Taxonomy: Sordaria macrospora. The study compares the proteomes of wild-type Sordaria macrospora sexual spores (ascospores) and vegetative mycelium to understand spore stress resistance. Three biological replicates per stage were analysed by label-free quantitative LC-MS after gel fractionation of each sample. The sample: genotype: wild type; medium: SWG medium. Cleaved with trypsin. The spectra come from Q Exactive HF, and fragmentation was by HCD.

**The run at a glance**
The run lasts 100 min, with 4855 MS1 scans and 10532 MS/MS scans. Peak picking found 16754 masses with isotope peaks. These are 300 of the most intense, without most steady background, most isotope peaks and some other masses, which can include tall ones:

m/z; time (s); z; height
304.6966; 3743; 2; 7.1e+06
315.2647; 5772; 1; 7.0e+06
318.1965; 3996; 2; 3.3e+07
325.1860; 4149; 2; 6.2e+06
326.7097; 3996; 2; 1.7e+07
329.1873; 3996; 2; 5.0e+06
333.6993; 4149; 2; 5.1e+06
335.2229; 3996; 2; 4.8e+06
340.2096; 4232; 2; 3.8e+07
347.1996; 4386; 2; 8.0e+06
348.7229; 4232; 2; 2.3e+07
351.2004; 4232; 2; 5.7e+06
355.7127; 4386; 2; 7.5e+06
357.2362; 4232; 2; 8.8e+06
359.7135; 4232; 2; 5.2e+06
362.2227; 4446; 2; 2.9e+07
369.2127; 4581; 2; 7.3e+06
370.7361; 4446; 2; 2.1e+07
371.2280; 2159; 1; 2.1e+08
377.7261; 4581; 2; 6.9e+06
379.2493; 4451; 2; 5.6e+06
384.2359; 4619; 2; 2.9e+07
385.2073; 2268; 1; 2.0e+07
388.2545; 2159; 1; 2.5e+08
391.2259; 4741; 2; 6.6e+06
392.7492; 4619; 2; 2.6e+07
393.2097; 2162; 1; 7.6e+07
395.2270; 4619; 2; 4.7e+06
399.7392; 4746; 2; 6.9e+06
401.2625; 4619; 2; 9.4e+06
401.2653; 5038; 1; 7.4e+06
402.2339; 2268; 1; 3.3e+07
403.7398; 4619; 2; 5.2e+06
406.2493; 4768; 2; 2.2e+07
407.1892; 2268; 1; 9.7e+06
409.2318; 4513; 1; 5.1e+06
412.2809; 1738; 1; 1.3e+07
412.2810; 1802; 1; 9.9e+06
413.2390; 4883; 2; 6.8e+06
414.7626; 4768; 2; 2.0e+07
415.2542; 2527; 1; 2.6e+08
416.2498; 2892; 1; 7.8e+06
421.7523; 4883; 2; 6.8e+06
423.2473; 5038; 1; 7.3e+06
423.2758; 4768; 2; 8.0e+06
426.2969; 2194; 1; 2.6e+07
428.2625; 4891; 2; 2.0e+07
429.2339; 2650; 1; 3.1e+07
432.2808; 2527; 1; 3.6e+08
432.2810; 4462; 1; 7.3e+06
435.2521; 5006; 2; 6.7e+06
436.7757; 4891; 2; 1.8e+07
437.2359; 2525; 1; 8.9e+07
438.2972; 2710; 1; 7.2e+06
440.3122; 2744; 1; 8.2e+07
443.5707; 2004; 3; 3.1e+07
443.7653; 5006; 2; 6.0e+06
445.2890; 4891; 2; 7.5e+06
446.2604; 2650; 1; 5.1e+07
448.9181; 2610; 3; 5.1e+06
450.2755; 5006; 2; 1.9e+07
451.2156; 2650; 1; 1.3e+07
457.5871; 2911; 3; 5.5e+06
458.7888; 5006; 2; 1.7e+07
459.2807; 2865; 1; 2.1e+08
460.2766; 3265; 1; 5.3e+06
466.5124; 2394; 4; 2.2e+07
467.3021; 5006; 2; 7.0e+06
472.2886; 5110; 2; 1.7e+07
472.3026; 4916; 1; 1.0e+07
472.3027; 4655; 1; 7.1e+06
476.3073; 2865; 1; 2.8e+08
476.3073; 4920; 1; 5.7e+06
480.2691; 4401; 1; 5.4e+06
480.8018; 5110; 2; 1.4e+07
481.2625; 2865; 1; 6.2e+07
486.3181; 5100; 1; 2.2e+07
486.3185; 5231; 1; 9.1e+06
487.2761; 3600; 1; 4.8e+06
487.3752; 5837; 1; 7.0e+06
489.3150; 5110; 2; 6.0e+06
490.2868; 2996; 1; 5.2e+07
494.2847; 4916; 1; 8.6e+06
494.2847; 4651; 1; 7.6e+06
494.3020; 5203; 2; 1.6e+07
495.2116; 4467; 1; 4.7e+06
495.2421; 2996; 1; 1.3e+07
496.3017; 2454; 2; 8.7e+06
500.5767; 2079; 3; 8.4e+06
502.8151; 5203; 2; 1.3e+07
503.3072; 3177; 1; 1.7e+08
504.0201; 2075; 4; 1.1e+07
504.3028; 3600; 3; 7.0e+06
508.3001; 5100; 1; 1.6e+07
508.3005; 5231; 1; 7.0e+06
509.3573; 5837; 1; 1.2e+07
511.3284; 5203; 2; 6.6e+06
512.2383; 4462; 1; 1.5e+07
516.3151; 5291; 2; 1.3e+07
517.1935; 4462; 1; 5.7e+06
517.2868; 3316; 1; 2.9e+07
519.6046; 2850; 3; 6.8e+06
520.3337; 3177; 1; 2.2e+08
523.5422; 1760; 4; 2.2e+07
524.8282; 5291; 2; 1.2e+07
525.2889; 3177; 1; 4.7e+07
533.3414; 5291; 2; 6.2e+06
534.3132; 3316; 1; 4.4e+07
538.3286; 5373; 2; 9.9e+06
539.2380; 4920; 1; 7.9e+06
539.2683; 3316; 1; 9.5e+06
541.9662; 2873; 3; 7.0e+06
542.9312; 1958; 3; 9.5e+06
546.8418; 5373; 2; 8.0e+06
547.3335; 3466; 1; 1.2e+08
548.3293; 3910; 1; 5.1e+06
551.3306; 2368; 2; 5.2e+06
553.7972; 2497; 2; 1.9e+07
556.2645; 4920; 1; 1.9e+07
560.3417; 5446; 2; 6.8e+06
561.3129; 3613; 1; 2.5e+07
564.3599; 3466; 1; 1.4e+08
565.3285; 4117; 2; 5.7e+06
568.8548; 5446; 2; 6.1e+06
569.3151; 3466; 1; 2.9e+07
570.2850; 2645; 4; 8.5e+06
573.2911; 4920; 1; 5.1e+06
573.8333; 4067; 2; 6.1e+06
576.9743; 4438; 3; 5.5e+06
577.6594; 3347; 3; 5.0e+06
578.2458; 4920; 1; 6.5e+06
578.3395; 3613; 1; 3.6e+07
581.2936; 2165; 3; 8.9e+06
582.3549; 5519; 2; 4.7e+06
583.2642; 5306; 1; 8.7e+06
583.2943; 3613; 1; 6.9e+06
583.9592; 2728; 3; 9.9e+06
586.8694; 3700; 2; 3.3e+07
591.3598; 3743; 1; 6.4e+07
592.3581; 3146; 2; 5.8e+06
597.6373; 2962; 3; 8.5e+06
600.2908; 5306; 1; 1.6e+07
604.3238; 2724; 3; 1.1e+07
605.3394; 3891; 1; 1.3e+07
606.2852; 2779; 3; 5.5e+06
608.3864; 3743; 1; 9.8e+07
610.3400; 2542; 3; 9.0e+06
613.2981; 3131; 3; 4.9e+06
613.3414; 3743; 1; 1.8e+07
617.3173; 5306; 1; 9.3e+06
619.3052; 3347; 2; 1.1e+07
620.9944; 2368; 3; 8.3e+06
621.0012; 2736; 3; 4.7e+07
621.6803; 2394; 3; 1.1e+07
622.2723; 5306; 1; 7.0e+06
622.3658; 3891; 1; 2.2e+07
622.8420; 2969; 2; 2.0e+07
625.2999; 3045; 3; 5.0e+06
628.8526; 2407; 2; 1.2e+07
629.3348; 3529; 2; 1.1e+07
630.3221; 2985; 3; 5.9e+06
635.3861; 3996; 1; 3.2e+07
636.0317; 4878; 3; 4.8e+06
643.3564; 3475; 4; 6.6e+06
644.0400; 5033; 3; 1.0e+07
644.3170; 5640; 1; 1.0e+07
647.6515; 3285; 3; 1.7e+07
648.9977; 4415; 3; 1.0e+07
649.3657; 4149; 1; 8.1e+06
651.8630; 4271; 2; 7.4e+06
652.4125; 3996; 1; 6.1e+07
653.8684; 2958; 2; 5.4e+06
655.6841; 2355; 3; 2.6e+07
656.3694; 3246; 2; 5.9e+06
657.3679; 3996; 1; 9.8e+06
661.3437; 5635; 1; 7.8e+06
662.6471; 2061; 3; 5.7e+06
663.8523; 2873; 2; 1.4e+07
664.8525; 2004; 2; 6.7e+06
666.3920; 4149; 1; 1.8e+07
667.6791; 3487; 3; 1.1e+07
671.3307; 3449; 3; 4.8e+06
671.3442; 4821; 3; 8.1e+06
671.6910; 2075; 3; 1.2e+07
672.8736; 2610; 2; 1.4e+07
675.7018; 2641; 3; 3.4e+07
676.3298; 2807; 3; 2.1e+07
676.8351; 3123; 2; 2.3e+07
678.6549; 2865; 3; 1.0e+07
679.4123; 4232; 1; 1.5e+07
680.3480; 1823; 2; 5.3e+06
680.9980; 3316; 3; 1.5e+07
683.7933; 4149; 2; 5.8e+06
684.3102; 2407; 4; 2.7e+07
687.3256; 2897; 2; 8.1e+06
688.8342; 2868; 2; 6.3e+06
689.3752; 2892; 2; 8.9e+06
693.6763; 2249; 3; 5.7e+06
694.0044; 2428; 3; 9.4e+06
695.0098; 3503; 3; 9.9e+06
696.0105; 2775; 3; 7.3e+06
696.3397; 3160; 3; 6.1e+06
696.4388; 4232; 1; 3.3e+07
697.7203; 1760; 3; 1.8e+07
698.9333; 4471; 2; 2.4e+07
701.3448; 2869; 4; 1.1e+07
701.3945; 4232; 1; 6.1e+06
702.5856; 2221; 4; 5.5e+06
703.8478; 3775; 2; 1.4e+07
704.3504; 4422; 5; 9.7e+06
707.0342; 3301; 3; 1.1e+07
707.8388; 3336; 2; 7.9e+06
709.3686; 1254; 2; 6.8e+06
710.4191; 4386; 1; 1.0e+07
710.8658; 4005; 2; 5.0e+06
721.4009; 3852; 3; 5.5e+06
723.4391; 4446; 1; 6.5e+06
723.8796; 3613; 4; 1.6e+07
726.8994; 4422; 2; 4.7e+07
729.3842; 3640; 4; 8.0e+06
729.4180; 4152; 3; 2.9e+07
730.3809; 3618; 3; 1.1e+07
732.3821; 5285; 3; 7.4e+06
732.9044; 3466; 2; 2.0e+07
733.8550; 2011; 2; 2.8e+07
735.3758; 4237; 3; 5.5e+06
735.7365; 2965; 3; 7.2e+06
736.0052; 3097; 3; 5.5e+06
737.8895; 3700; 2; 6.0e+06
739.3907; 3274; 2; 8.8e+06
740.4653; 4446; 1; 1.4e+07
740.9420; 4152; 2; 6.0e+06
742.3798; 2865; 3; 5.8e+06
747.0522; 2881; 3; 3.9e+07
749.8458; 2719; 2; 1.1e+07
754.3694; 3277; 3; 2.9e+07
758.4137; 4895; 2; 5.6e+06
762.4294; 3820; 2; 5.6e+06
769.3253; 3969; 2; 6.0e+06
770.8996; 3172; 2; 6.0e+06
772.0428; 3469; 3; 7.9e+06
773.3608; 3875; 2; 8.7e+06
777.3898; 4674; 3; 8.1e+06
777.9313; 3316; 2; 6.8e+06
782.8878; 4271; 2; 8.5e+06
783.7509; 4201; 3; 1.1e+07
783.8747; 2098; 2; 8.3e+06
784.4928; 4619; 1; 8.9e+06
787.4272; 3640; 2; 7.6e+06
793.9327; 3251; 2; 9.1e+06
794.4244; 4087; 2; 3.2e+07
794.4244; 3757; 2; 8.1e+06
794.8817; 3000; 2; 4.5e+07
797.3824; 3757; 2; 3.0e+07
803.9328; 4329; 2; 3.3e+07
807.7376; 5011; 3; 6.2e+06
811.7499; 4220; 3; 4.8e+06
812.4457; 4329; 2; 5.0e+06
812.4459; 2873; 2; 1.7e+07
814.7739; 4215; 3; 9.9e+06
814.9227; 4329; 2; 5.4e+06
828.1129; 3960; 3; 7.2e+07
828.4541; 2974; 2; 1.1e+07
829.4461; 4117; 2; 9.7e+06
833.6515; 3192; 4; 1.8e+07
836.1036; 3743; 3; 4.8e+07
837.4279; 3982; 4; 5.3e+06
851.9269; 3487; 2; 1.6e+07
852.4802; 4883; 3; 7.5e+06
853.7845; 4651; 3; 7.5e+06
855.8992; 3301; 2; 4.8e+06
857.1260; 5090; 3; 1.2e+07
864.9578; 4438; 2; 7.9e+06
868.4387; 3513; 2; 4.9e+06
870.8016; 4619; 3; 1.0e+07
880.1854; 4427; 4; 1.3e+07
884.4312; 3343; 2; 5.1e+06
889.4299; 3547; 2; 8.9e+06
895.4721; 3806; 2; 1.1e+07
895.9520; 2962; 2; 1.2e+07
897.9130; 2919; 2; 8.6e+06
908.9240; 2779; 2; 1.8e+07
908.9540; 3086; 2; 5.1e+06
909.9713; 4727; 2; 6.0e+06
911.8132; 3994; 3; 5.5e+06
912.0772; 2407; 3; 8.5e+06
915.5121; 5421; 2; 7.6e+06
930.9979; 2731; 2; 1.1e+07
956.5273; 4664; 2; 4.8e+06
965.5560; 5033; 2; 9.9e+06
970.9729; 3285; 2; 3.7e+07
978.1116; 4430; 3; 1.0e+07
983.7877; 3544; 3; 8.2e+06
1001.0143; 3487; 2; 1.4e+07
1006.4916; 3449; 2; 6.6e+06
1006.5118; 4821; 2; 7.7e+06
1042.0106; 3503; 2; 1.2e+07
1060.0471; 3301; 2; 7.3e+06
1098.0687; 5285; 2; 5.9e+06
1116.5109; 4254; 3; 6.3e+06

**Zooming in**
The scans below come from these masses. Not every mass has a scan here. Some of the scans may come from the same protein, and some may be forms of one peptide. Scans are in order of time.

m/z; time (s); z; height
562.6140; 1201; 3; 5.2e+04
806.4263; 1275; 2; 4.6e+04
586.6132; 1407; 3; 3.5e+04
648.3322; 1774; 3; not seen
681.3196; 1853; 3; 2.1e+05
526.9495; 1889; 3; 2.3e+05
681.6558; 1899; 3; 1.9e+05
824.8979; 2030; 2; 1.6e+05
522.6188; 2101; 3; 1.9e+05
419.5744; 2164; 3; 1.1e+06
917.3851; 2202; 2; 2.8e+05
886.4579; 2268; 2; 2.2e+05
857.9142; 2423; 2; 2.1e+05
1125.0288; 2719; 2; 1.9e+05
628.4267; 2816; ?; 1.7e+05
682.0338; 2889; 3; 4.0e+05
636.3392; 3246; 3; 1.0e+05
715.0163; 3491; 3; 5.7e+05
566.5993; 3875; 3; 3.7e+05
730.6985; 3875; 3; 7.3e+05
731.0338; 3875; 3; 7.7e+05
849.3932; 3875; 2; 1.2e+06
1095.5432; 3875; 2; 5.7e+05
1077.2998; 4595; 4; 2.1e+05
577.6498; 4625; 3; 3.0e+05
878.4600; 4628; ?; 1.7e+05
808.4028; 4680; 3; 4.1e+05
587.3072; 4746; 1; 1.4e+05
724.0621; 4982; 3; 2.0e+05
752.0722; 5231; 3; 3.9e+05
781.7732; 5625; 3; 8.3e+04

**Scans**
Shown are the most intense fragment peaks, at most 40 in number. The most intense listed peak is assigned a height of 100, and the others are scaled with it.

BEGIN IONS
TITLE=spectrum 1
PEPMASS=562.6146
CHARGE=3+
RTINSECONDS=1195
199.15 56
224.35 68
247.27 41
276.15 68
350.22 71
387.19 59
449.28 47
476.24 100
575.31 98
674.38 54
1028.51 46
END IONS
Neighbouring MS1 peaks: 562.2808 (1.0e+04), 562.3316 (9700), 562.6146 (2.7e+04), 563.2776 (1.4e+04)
Assignment: LVHVEGDNM[+15.9949]VVAEEK isolated at M+1, 90%
From: TauD/TfdA-like domain-containing protein (SMACR_05898, A0A8S9A128)
Fragment assignments:
ion	m/z
int VV	199.15
y2	276.15
b3	350.22
y3-H2O	387.19
b4	449.28
y4	476.24
y5	575.31
y6	674.38

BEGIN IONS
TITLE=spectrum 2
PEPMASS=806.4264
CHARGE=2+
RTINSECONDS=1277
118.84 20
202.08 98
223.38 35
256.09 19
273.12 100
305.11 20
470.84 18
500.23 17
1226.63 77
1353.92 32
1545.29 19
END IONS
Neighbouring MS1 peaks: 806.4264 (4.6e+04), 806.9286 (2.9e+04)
Assignment: NSAIPQQQVASNINK, 60%
From: Uncharacterized protein (SMACR_01567, A0A8S9A1I9), if the peptide is right
Fragment assignments:
ion	m/z
b2	202.08
b3-NH3	256.09
b3	273.12
y11	1226.63

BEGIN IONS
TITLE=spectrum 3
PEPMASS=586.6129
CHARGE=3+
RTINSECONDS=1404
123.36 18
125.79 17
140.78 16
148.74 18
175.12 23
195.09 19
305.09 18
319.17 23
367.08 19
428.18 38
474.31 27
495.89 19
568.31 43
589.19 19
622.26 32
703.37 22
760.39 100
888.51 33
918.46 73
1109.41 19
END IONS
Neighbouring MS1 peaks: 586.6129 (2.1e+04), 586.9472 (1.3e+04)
Assignment: GHPSGADFASAGNDSVIR, 90%
From: Uncharacterized protein (SMACR_01567, A0A8S9A1I9)
Fragment assignments:
ion	m/z
y1	175.12
b2	195.09
int PSGAD	428.18
y4	474.31
b7	622.26
y6	703.37
y7	760.39
y9	918.46

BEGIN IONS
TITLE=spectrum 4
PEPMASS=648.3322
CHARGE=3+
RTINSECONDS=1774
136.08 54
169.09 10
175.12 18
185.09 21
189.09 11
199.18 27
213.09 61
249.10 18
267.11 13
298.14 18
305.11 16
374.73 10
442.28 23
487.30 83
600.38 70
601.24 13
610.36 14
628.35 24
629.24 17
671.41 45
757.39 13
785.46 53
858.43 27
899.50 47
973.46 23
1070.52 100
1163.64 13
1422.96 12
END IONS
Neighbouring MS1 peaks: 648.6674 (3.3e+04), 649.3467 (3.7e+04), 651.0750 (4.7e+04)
Assignment: EHDQHVANLNNAIAQLR, 90%
From: TauD/TfdA-like domain-containing protein (SMACR_05898, A0A8S9A128)
Fragment assignments:
ion	m/z
y1	175.12
b2-H2O	249.10
b2	267.11
y4	487.30
y5	600.38
b5-H2O	629.24
y6	671.41
y7	785.46
y8	899.50

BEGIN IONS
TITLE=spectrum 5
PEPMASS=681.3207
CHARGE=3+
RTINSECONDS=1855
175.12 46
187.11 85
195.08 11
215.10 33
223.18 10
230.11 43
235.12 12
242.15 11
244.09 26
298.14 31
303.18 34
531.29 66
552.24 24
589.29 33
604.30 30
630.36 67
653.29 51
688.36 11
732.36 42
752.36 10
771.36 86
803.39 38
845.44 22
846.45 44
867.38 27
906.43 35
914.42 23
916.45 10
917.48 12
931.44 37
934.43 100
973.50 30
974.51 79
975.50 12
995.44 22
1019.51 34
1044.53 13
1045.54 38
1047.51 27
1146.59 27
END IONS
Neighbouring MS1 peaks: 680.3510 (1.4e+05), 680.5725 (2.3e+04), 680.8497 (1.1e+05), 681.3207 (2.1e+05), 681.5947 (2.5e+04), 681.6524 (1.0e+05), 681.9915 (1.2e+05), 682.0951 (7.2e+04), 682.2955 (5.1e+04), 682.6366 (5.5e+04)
Assignment: LREEGGEYIQDVTEM[+15.9949]TR, 99%
From: RNB domain-containing protein (SMACR_07544, A0A8S8ZWR5)
Fragment assignments:
ion	m/z
y1	175.12
int EGG	244.09
y4	552.24
y5-CH4SO	589.29
y5	653.29
y6-CH4SO	688.36
y6	752.36
b7	771.36
y7-CH4SO	803.39
y7	867.38
a8	906.43
y8-CH4SO	931.44
b8	934.43
y8	995.44
a9	1019.51
y9-CH4SO	1044.53
b9	1047.51

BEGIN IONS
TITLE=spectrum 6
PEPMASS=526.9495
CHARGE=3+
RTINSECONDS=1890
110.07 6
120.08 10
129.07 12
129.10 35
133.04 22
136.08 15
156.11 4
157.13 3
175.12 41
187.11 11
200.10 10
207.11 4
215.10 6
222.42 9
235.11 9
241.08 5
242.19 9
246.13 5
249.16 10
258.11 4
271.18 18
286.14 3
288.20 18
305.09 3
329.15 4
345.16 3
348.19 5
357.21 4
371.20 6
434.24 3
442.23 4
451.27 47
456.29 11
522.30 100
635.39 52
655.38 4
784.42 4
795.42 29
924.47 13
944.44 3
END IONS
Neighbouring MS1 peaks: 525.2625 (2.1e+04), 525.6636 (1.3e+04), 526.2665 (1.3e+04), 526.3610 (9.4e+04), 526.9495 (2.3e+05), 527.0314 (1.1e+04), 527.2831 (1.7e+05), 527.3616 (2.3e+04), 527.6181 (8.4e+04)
Assignment: LKDVAQEC[+57.0215]LAYIR, 98%
From: Uncharacterized protein (SMACR_01567, A0A8S9A1I9)
Fragment assignments:
ion	m/z
C(cam) immonium	133.04
Y immonium	136.08
y1	175.12
int DV-CO	187.11
int AQ	200.10
int AY-CO	207.11
int DV	215.10
int AY	235.11
b2	242.19
int QE	258.11
y2-NH3	271.18
int DVA	286.14
y2	288.20
int AQE	329.15
int C[+57.0215]LA	345.16
int LAY	348.19
b3	357.21
y3-NH3	434.24
y3	451.27
b4	456.29
y4	522.30
y5	635.39
b6	655.38
b7	784.42
y6	795.42
y7	924.47
b8	944.44

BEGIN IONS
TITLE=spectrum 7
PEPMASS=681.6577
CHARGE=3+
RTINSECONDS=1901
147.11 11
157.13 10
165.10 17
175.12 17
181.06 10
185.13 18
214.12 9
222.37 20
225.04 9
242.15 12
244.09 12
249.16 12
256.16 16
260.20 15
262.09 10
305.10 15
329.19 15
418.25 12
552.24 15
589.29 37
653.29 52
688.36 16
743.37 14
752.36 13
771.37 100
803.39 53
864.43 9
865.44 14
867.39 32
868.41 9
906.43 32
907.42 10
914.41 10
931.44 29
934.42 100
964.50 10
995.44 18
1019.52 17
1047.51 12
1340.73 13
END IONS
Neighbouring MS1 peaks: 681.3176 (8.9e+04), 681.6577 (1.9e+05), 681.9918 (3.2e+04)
Assignment: LREEGGEYIQDVTEM[+15.9949]TR isolated at M+1, 99%
From: RNB domain-containing protein (SMACR_07544, A0A8S8ZWR5)
Fragment assignments:
ion	m/z
y1	175.12
int IQ	242.15
int QD	244.09
y4	552.24
y5-CH4SO	589.29
y5	653.29
y6-CH4SO	688.36
a7	743.37
y6	752.36
b7	771.37
y7-CH4SO	803.39
y7	867.39
a8	906.43
y8-CH4SO	931.44
b8	934.42
y8	995.44
a9	1019.52
b9	1047.51

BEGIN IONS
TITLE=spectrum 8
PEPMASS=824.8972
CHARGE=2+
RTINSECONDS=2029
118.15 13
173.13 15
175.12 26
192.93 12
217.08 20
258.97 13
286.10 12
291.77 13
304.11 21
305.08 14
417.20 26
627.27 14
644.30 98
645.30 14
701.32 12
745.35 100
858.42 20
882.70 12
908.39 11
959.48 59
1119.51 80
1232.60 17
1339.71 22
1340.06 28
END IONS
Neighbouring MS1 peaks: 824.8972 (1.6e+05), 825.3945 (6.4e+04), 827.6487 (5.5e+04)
Assignment: LSSELC[+57.0215]TLTPEQDR, 99%
From: RNB domain-containing protein (SMACR_07544, A0A8S8ZWR5)
Fragment assignments:
ion	m/z
a2	173.13
y1	175.12
int SE	217.08
b4	417.20
y5-NH3	627.27
y5	644.30
y6	745.35
y7	858.42
y8	959.48
y9	1119.51
y10	1232.60

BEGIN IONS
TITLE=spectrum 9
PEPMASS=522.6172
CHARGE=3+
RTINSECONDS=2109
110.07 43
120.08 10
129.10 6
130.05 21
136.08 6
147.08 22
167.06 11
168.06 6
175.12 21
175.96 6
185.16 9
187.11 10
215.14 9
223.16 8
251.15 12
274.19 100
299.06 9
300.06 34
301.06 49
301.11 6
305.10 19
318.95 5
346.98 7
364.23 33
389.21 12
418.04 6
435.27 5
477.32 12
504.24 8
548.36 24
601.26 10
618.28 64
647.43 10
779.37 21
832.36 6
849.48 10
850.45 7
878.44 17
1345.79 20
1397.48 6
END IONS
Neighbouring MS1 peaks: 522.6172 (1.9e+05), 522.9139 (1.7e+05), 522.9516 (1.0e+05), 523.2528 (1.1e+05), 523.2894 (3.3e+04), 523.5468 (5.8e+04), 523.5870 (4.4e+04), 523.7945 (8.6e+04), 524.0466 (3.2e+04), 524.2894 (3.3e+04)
Assignment: LLHLAVSDVNDDVR, 99%
From: 26S proteasome regulatory subunit RPN2 (SMACR_08623, A0A8S8ZDR2)
Fragment assignments:
ion	m/z
H immonium	110.07
y1	175.12
int VS	187.11
int LH-CO	223.16
int LH	251.15
y2	274.19
b3	364.23
y3	389.21
int LHLA	435.27
b4	477.32
y4	504.24
b5	548.36
y5-NH3	601.26
y5	618.28
b6	647.43
b8	849.48

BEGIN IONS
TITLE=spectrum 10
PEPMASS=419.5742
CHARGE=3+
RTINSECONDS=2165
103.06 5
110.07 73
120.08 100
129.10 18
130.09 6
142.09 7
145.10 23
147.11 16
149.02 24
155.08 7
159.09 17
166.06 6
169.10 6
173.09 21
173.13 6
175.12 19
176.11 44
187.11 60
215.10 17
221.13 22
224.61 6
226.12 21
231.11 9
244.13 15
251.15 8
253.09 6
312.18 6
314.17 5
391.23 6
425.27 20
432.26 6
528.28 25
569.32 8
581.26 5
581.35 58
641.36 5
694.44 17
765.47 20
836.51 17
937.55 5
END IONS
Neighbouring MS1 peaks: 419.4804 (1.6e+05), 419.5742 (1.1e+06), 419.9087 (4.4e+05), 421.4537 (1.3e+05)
Assignment: FTATAALGVLHR, 99%
From: 26S proteasome regulatory subunit RPN2 (SMACR_08623, A0A8S8ZDR2)
Fragment assignments:
ion	m/z
H immonium	110.07
F immonium	120.08
int TA-CO	145.10
int TA-H2O	155.08
int TA	173.09
y1	175.12
a2	221.13
int ATA-H2O	226.12
b2-H2O	231.11
int ATA	244.13
int LH	251.15
y2	312.18
y3	425.27
y5	581.35
y6	694.44
y7	765.47
y8	836.51
y9	937.55

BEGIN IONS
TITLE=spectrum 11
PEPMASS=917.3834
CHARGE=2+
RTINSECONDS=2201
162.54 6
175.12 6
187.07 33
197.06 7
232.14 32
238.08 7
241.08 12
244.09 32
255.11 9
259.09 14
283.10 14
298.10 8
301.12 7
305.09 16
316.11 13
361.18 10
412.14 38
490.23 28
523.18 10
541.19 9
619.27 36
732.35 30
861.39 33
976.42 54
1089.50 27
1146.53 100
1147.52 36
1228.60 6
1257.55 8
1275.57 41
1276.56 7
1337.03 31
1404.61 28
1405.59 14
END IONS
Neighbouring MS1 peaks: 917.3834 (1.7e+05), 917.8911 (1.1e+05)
Assignment: EGGGEEEGLDELEEEGR, 99%
From: M protein repeat protein (SMACR_04017, A0A8S8ZKF5)
Fragment assignments:
ion	m/z
y1	175.12
b2	187.07
y2	232.14
int EE-H2O	241.08
b3	244.09
int EE	259.09
b4-H2O	283.10
int GEE-H2O	298.10
b4	301.12
int GEE	316.11
y3	361.18
b5-H2O	412.14
y4	490.23
b6-H2O	541.19
y5	619.27
y6	732.35
y7	861.39
y8	976.42
y9	1089.50
y10	1146.53
y11-H2O	1257.55
y11	1275.57
y12	1404.61

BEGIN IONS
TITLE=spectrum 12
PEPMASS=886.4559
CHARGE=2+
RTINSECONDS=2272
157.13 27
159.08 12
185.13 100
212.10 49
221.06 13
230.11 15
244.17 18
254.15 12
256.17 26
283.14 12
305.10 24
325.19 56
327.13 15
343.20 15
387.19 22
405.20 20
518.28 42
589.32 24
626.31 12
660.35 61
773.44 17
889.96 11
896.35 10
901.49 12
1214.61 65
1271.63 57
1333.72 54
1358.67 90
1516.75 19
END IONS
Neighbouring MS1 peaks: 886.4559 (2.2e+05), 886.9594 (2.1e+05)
Assignment: LAASASGPSEQIAALEEK, 99%
From: M protein repeat protein (SMACR_04017, A0A8S8ZKF5)
Fragment assignments:
ion	m/z
a2	157.13
int AS	159.08
b2	185.13
int AAS-H2O	212.10
int AAS	230.11
b3	256.17
b4-H2O	325.19
b4	343.20
y3-H2O	387.19
y3	405.20
y4	518.28
y5	589.32
y6	660.35
y7	773.44
y8	901.49
y11	1214.61
y12	1271.63
y13	1358.67
y15	1516.75

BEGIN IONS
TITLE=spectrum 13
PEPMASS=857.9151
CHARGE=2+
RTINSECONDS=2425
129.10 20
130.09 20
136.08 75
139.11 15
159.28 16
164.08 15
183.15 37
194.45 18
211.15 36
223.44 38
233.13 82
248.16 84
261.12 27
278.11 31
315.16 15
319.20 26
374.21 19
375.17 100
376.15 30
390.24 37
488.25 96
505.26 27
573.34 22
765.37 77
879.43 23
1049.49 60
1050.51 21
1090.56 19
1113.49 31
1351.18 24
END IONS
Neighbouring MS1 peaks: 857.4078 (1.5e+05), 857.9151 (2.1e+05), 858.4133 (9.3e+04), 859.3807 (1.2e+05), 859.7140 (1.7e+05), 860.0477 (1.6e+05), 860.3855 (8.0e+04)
Assignment: LPYNLSM[+15.9949]NPYDAATK isolated at M+1, 99%
From: Uncharacterized protein (SMACR_01567, A0A8S9A1I9)
Fragment assignments:
ion	m/z
y1-H2O	129.10
y1-NH3	130.09
Y immonium	136.08
a2	183.15
b2	211.15
int PY-CO	233.13
y2	248.16
int PY	261.12
int YN	278.11
y3	319.20
b3	374.21
int PYN	375.17
int PYD	376.15
y4	390.24
b4	488.25
y5	505.26
y7	765.37
y8	879.43
y10-CH4SO	1049.49
y10	1113.49

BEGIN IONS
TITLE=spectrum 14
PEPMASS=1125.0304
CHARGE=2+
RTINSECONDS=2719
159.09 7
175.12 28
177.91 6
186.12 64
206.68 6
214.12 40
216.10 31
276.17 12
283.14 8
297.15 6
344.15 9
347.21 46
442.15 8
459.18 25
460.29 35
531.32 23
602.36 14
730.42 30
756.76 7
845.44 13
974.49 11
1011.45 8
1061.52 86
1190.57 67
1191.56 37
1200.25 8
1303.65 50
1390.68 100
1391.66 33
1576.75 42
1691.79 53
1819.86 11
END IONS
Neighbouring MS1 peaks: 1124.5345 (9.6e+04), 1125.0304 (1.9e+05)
Assignment: NVSQQDWSLESEDQAALATR isolated at M+1, 98%
From: RNB domain-containing protein (SMACR_07544, A0A8S8ZWR5)
Fragment assignments:
ion	m/z
W immonium	159.09
y1	175.12
a2	186.12
b2	214.12
int SQ	216.10
y2	276.17
b3-H2O	283.14
int SQQ	344.15
y3	347.21
int SQQD	459.18
y4	460.29
y5	531.32
y6	602.36
y7	730.42
y8	845.44
y9	974.49
y10	1061.52
y11	1190.57
y12	1303.65
y13	1390.68
y14	1576.75
y15	1691.79
y16	1819.86

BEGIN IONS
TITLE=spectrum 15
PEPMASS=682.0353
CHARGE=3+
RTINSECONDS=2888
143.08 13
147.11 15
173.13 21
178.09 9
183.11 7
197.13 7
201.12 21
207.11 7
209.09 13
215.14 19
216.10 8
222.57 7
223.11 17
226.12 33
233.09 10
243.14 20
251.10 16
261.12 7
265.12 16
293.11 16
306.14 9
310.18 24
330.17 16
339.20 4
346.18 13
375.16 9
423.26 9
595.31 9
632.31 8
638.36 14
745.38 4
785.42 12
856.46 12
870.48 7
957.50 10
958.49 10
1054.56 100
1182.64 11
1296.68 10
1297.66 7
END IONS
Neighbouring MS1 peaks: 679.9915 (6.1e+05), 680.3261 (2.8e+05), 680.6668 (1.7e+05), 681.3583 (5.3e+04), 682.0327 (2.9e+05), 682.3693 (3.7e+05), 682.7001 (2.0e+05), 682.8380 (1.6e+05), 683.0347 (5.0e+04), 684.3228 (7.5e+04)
Assignment: AAYSLELNKPTAFSQLYK, 99%
From: TauD/TfdA-like domain-containing protein (SMACR_05898, A0A8S9A128)
Fragment assignments:
ion	m/z
b2	143.08
y1	147.11
int SL-CO	173.13
int SL-H2O	183.11
int SL	201.12
int LE-CO	215.14
int SQ	216.10
int YS-CO	223.11
int YS-H2O	233.09
int LE	243.14
int YS	251.10
b3	306.14
y2	310.18
int SLE	330.17
b4-H2O	375.16
y3	423.26
int PTAFSQ	632.31
y5	638.36
y6	785.42
y7	856.46
y8	957.50
y9	1054.56
y10	1182.64
y11	1296.68

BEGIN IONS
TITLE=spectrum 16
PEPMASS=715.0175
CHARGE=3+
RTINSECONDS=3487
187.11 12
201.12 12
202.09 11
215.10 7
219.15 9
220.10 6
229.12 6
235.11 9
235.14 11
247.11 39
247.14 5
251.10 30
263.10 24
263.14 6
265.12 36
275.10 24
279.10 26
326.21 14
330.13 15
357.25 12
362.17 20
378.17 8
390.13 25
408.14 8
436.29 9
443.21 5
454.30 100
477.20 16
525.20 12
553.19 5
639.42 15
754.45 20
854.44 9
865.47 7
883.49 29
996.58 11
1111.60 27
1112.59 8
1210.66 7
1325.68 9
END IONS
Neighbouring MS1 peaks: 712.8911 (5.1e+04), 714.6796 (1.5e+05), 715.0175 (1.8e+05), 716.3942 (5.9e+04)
Assignment: EYDYVFDVDIEDGKPPLK isolated at M+1, 99%
From: Uncharacterized protein (SMACR_01567, A0A8S9A1I9)
Fragment assignments:
ion	m/z
int DV-CO	187.11
int DI-CO	201.12
int DV	215.10
int VF-CO	219.15
int DI	229.12
int FD-CO	235.11
int YV-CO	235.14
int VF	247.14
int YD-CO	251.10
int FD	263.10
int YV	263.14
a2	265.12
b2-H2O	275.10
int YD	279.10
int DVD	330.13
y3	357.25
int VFD	362.17
b3-H2O	390.13
b3	408.14
y4-H2O	436.29
int DVDI	443.21
y4	454.30
int FDVD	477.20
b4-H2O	553.19
y6	639.42
y7	754.45
y8-H2O	865.47
y8	883.49
y9	996.58
y10	1111.60

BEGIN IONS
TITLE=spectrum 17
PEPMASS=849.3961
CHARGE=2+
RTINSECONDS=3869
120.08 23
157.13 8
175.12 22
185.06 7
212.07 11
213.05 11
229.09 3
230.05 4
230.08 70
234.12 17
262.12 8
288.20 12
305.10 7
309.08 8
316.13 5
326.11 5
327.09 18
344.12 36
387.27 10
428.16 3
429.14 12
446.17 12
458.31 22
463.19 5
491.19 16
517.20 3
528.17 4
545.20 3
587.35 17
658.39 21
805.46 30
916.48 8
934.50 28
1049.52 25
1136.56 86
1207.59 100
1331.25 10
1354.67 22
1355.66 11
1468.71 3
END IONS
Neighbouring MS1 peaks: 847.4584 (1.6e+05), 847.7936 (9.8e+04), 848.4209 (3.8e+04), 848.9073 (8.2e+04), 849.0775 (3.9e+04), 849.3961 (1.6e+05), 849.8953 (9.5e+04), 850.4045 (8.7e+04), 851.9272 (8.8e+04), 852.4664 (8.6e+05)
Assignment: DNNFASDEFAEAVLR, 99%
From: RNB domain-containing protein (SMACR_07544, A0A8S8ZWR5)
Fragment assignments:
ion	m/z
F immonium	120.08
y1	175.12
b2-H2O	212.07
b2-NH3	213.05
int NN	229.09
b2	230.08
int NF-CO	234.12
int NF	262.12
y2	288.20
a3	316.13
b3-H2O	326.11
b3-NH3	327.09
b3	344.12
y3	387.27
y4	458.31
b4	491.19
b5-NH3	545.20
y5	587.35
y6	658.39
y7	805.46
y8-H2O	916.48
y8	934.50
y9	1049.52
y10	1136.56
y11	1207.59
y12	1354.67
y13	1468.71

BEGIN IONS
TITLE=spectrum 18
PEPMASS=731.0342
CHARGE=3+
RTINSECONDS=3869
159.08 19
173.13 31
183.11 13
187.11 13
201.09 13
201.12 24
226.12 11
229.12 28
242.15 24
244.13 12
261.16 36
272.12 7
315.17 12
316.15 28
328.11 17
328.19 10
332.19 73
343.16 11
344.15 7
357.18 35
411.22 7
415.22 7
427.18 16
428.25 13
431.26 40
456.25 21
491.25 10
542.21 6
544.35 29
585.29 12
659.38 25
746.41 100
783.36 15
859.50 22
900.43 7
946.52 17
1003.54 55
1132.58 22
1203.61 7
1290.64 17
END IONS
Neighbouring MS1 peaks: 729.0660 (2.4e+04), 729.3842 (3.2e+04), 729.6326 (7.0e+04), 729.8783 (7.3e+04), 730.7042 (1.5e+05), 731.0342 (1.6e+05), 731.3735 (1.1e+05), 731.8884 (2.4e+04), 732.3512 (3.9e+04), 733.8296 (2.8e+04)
Assignment: GALDVEDTVSAEGSLSDLVANK isolated at M+1, 99%
From: Uncharacterized protein (SMACR_01567, A0A8S9A1I9)
Fragment assignments:
ion	m/z
int SA	159.08
int TV-CO	173.13
int TV-H2O	183.11
int VS	187.11
int AE	201.09
int TV	201.12
int LD	229.12
b3	242.15
y2-NH3	244.13
y2	261.16
y3-NH3	315.17
int DTV	316.15
int LDV	328.19
y3	332.19
int DVE	344.15
b4	357.18
int SDLV	415.22
a5	428.25
y4	431.26
b5	456.25
y5	544.35
b6	585.29
y6	659.38
y7	746.41
b8-H2O	783.36
y8	859.50
b9	900.43
y9	946.52
y10	1003.54
y11	1132.58
y12	1203.61
y13	1290.64

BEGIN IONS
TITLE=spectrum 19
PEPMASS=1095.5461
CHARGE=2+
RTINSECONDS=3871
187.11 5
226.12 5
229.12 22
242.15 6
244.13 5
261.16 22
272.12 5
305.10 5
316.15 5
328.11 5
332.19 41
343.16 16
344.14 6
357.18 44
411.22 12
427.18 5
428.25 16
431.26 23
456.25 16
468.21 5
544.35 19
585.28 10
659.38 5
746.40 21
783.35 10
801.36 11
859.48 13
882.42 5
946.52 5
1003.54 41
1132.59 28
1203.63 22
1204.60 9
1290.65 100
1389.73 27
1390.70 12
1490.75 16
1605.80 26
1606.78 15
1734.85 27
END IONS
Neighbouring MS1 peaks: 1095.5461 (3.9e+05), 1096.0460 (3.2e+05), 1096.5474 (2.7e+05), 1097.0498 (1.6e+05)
Assignment: GALDVEDTVSAEGSLSDLVANK, 99%
From: Uncharacterized protein (SMACR_01567, A0A8S9A1I9)
Fragment assignments:
ion	m/z
int VS	187.11
int LD	229.12
b3	242.15
y2-NH3	244.13
y2	261.16
int DTV	316.15
y3	332.19
int DVE	344.14
b4	357.18
a5	428.25
y4	431.26
b5	456.25
y5	544.35
b6	585.28
y6	659.38
y7	746.40
b8-H2O	783.35
b8	801.36
y8	859.48
b9-H2O	882.42
y9	946.52
y10	1003.54
y11	1132.59
y12	1203.63
y13	1290.65
y14	1389.73
y15	1490.75
y16	1605.80
y17	1734.85

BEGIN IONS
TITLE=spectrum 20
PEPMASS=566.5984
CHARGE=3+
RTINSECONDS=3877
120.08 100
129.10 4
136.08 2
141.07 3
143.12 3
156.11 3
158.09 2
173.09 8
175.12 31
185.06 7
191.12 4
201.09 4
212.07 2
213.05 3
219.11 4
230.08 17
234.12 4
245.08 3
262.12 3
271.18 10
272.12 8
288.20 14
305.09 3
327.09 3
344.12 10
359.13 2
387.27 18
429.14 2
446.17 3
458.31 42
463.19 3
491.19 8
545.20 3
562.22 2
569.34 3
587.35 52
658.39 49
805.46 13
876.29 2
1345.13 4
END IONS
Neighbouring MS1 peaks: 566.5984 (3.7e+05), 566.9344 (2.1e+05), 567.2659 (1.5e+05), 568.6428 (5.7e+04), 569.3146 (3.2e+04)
Same neutral mass as scan 17, in a different charge state and at about the same time. Recurring here: that scan's b4, y1, y2, y3, y4, y5, y6 and y7.
Assignment: DNNFASDEFAEAVLR, 99%
From: RNB domain-containing protein (SMACR_07544, A0A8S8ZWR5)
Fragment assignments:
ion	m/z
F immonium	120.08
y1-NH3	158.09
int AE-CO	173.09
y1	175.12
int FA-CO	191.12
int AE	201.09
b2-H2O	212.07
b2-NH3	213.05
int FA	219.11
b2	230.08
int NF-CO	234.12
int DE	245.08
int NF	262.12
y2-NH3	271.18
int AEA	272.12
y2	288.20
b3-NH3	327.09
b3	344.12
y3	387.27
y4	458.31
a4	463.19
b4	491.19
b5-NH3	545.20
b5	562.22
y5-H2O	569.34
y5	587.35
y6	658.39
y7	805.46
b8-NH3	876.29

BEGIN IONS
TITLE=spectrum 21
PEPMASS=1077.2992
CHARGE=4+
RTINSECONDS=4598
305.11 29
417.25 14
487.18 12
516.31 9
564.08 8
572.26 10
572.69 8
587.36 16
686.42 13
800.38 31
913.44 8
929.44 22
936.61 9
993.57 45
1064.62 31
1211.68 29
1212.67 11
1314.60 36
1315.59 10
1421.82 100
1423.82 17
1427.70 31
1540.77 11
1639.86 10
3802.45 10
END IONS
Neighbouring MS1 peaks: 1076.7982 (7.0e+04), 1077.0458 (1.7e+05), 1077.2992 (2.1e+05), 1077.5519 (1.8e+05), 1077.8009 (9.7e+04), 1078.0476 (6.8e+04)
Assignment: KNDDVEVEGQSLLLVEEEEINDEQQPLFAGHIVAVIER isolated at M+2, 75% / KNDDVEVEGQSLLLVEEEEIN[+0.9840]DEQQPLFAGHIVAVIER isolated at M+1, 10%
A deamidated peptide is hard to tell from a heavier isotope of the unmodified one.
From: RNB domain-containing protein (SMACR_07544, A0A8S8ZWR5)
Fragment assignments, assuming the first:
ion	m/z
y3	417.25
y4	516.31
b5	572.26
y5	587.36
y6	686.42
b7	800.38
y9	993.57
y10	1064.62
y11	1211.68
b12	1314.60
y13	1421.82
b13	1427.70
b14	1540.77
b15	1639.86

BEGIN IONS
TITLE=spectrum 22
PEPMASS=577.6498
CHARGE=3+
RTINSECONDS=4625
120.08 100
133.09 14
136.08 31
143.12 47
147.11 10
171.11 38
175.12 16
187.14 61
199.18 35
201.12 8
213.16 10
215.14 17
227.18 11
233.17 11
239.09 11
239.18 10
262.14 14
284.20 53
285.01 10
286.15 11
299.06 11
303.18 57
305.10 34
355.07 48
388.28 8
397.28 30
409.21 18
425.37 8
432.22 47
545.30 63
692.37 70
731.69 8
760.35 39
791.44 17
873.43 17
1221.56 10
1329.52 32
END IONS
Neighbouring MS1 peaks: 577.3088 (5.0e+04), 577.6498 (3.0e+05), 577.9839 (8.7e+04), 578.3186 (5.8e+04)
Assignment: AVLLIDEADVFLEQR, 99%
From: AAA+ ATPase domain-containing protein (SMACR_09086, A0A8S8ZFV6)
Fragment assignments:
ion	m/z
F immonium	120.08
a2	143.12
b2	171.11
y1	175.12
int LL-CO	199.18
int VL	213.16
int LL	227.18
b3	284.20
y2-NH3	286.15
y2	303.18
b4	397.28
y3	432.22
y4	545.30
y5	692.37
y6	791.44
y10	1221.56

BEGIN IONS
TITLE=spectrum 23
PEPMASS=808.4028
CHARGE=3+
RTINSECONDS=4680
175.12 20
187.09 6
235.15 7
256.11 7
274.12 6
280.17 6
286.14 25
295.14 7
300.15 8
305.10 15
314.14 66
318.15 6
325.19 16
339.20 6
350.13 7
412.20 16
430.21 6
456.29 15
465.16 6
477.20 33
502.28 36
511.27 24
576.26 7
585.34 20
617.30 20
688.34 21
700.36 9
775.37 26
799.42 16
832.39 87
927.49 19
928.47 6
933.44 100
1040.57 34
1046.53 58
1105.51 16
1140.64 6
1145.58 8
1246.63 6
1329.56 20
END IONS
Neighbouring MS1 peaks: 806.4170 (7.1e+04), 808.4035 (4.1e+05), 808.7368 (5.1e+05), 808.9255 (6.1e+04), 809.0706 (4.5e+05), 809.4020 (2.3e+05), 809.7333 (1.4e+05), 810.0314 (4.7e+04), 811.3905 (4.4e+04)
Assignment: GVWSVLAYDADTVITGSADNNVR, 99%
From: Uncharacterized protein (SMACR_01567, A0A8S9A1I9)
Fragment assignments:
ion	m/z
y1	175.12
int WS-H2O	256.11
int WS	274.12
int AYD	350.13
b4-H2O	412.20
b4	430.21
int YDAD	465.16
y4	502.28
b5-H2O	511.27
y5	617.30
y6	688.34
y7	775.37
y8	832.39
y9	933.44
y10	1046.53
y11	1145.58
y12	1246.63

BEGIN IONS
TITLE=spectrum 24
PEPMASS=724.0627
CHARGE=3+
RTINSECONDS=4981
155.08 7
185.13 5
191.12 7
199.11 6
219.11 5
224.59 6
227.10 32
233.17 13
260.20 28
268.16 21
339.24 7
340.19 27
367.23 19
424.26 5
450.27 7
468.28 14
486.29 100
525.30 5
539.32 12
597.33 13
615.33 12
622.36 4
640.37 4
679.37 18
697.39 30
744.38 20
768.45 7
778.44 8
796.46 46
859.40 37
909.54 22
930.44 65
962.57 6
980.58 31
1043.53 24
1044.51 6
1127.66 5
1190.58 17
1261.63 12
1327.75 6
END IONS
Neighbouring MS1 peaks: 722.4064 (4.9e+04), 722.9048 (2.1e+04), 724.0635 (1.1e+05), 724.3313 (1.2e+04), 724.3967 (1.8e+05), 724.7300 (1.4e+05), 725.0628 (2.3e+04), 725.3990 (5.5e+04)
Assignment: PGLVTATGVLAFLADEEPELK, 99%
From: 26S proteasome regulatory subunit RPN2 (SMACR_08623, A0A8S8ZDR2)
Fragment assignments:
ion	m/z
b2	155.08
int LA	185.13
int AF-CO	191.12
int EP-CO	199.11
int AF	219.11
int EP	227.10
y2	260.20
b3	268.16
a4	339.24
b4	367.23
b5-H2O	450.27
b5	468.28
y4	486.29
b6	539.32
y5-H2O	597.33
y5	615.33
b7-H2O	622.36
b7	640.37
b8-H2O	679.37
b8	697.39
y6	744.38
b9-H2O	778.44
b9	796.46
y7	859.40
b10	909.54
y8	930.44
b11-H2O	962.57
b11	980.58
y9	1043.53
b12	1127.66
y10	1190.58
y11	1261.63

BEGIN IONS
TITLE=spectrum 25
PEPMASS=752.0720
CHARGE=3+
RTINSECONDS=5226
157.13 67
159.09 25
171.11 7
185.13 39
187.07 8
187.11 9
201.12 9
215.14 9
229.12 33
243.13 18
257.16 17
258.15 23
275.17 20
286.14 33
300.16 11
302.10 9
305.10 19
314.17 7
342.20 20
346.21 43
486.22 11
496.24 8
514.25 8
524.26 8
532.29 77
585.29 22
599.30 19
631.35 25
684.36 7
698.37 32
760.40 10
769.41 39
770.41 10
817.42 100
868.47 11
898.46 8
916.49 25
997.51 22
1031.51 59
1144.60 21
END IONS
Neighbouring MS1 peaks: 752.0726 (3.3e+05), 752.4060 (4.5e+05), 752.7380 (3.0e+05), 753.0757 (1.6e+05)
Assignment: ALEGDLVAVELLDVGEVWAQK, 99%
From: RNB domain-containing protein (SMACR_07544, A0A8S8ZWR5)
Fragment assignments:
ion	m/z
a2	157.13
W immonium	159.09
int VA	171.11
b2	185.13
int EG	187.07
int DL-CO	201.12
int LE-CO	215.14
int DL	229.12
int LE	243.13
y2-H2O	257.16
y2-NH3	258.15
y2	275.17
int GDL	286.14
int LEG	300.16
int EGD	302.10
b3	314.17
int VEL	342.20
y3	346.21
b5	486.22
y4	532.29
b6	599.30
y5	631.35
b7	698.37
y6	760.40
b8	769.41
y14-NH3(2+)	770.41
y7	817.42
b9	868.47
y8-H2O	898.46
y8	916.49
b10	997.51
y9	1031.51
y10	1144.60

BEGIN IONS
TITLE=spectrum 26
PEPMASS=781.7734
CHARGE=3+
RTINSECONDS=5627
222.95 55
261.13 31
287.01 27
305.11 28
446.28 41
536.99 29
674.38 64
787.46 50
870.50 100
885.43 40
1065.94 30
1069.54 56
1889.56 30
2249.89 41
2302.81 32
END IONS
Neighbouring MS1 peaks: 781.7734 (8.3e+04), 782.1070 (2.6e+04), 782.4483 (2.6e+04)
Assignment: KVDANLDEIALLIM[+15.9949]IVEATVR isolated at M+1, 90%
From: Uncharacterized protein (SMACR_01567, A0A8S9A1I9)
Fragment assignments:
ion	m/z
y4	446.28
y6	674.38
y7	787.46
y8-CH4SO	870.50
b8	885.43

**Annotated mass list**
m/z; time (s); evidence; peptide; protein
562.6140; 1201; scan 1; LVHVEGDNM[+15.9949]VVAEEK isolated at M+1; TauD/TfdA-like domain-containing protein (A0A8S9A128)
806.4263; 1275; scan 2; NSAIPQQQVASNINK (uncertain); Uncharacterized protein (A0A8S9A1I9), if the peptide is right
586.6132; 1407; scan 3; GHPSGADFASAGNDSVIR; Uncharacterized protein (A0A8S9A1I9)
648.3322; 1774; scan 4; EHDQHVANLNNAIAQLR; TauD/TfdA-like domain-containing protein (A0A8S9A128)
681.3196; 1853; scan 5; LREEGGEYIQDVTEM[+15.9949]TR; RNB domain-containing protein (A0A8S8ZWR5)
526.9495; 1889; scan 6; LKDVAQEC[+57.0215]LAYIR; Uncharacterized protein (A0A8S9A1I9)
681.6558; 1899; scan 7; LREEGGEYIQDVTEM[+15.9949]TR isolated at M+1; RNB domain-containing protein (A0A8S8ZWR5)
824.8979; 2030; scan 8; LSSELC[+57.0215]TLTPEQDR; RNB domain-containing protein (A0A8S8ZWR5)
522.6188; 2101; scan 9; LLHLAVSDVNDDVR; 26S proteasome regulatory subunit RPN2 (A0A8S8ZDR2)
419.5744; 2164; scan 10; FTATAALGVLHR; 26S proteasome regulatory subunit RPN2 (A0A8S8ZDR2)
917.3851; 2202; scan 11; EGGGEEEGLDELEEEGR; M protein repeat protein (A0A8S8ZKF5)
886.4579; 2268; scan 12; LAASASGPSEQIAALEEK; M protein repeat protein (A0A8S8ZKF5)
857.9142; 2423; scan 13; LPYNLSM[+15.9949]NPYDAATK isolated at M+1; Uncharacterized protein (A0A8S9A1I9)
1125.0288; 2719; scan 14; NVSQQDWSLESEDQAALATR isolated at M+1; RNB domain-containing protein (A0A8S8ZWR5)
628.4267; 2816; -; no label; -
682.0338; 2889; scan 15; AAYSLELNKPTAFSQLYK; TauD/TfdA-like domain-containing protein (A0A8S9A128)
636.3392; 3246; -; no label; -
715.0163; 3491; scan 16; EYDYVFDVDIEDGKPPLK isolated at M+1; Uncharacterized protein (A0A8S9A1I9)
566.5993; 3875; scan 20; DNNFASDEFAEAVLR; RNB domain-containing protein (A0A8S8ZWR5)
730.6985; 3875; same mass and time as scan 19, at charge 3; GALDVEDTVSAEGSLSDLVANK; Uncharacterized protein (A0A8S9A1I9)
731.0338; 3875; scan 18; GALDVEDTVSAEGSLSDLVANK isolated at M+1; Uncharacterized protein (A0A8S9A1I9)
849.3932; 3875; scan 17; DNNFASDEFAEAVLR; RNB domain-containing protein (A0A8S8ZWR5)
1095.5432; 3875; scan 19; GALDVEDTVSAEGSLSDLVANK; Uncharacterized protein (A0A8S9A1I9)
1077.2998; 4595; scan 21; KNDDVEVEGQSLLLVEEEEINDEQQPLFAGHIVAVIER isolated at M+2 (uncertain); RNB domain-containing protein (A0A8S8ZWR5)
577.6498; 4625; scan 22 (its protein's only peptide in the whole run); AVLLIDEADVFLEQR; AAA+ ATPase domain-containing protein (A0A8S8ZFV6) (rests on one peptide)
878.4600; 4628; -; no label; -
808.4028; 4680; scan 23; GVWSVLAYDADTVITGSADNNVR; Uncharacterized protein (A0A8S9A1I9)
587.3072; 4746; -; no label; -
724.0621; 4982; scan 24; PGLVTATGVLAFLADEEPELK; 26S proteasome regulatory subunit RPN2 (A0A8S8ZDR2)
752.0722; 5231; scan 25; ALEGDLVAVELLDVGEVWAQK; RNB domain-containing protein (A0A8S8ZWR5)
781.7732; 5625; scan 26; KVDANLDEIALLIM[+15.9949]IVEATVR isolated at M+1; Uncharacterized protein (A0A8S9A1I9)

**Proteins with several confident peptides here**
- Scans 1, 4 and 15: 3 peptides of TauD/TfdA-like domain-containing protein (SMACR_05898, A0A8S9A128). These scans cover residues 566-582, 896-913 and 978-992 of its 1197 residues.
- Scans 3, 6, 13, 16, 18, 19, 23 and 26: 7 peptides of Uncharacterized protein (SMACR_01567, A0A8S9A1I9). These scans cover residues 155-177, 213-230, 413-445, 623-644, 726-746 and 796-808 of its 809 residues. Scan 2 may belong here too.
- Scans 5, 7, 8, 14, 17, 20, 21 and 25: 6 peptides of RNB domain-containing protein (SMACR_07544, A0A8S8ZWR5). These scans cover residues 471-491, 542-579, 702-736, 813-826 and 1315-1331 of its 1357 residues.
- Scans 9, 10 and 24: 3 peptides of 26S proteasome regulatory subunit RPN2 (SMACR_08623, A0A8S8ZDR2). These scans cover residues 2-22, 478-489 and 680-693 of its 1177 residues.
- Scans 11 and 12: 2 peptides of M protein repeat protein (SMACR_04017, A0A8S8ZKF5). These scans cover residues 302-319 and 442-458 of its 609 residues.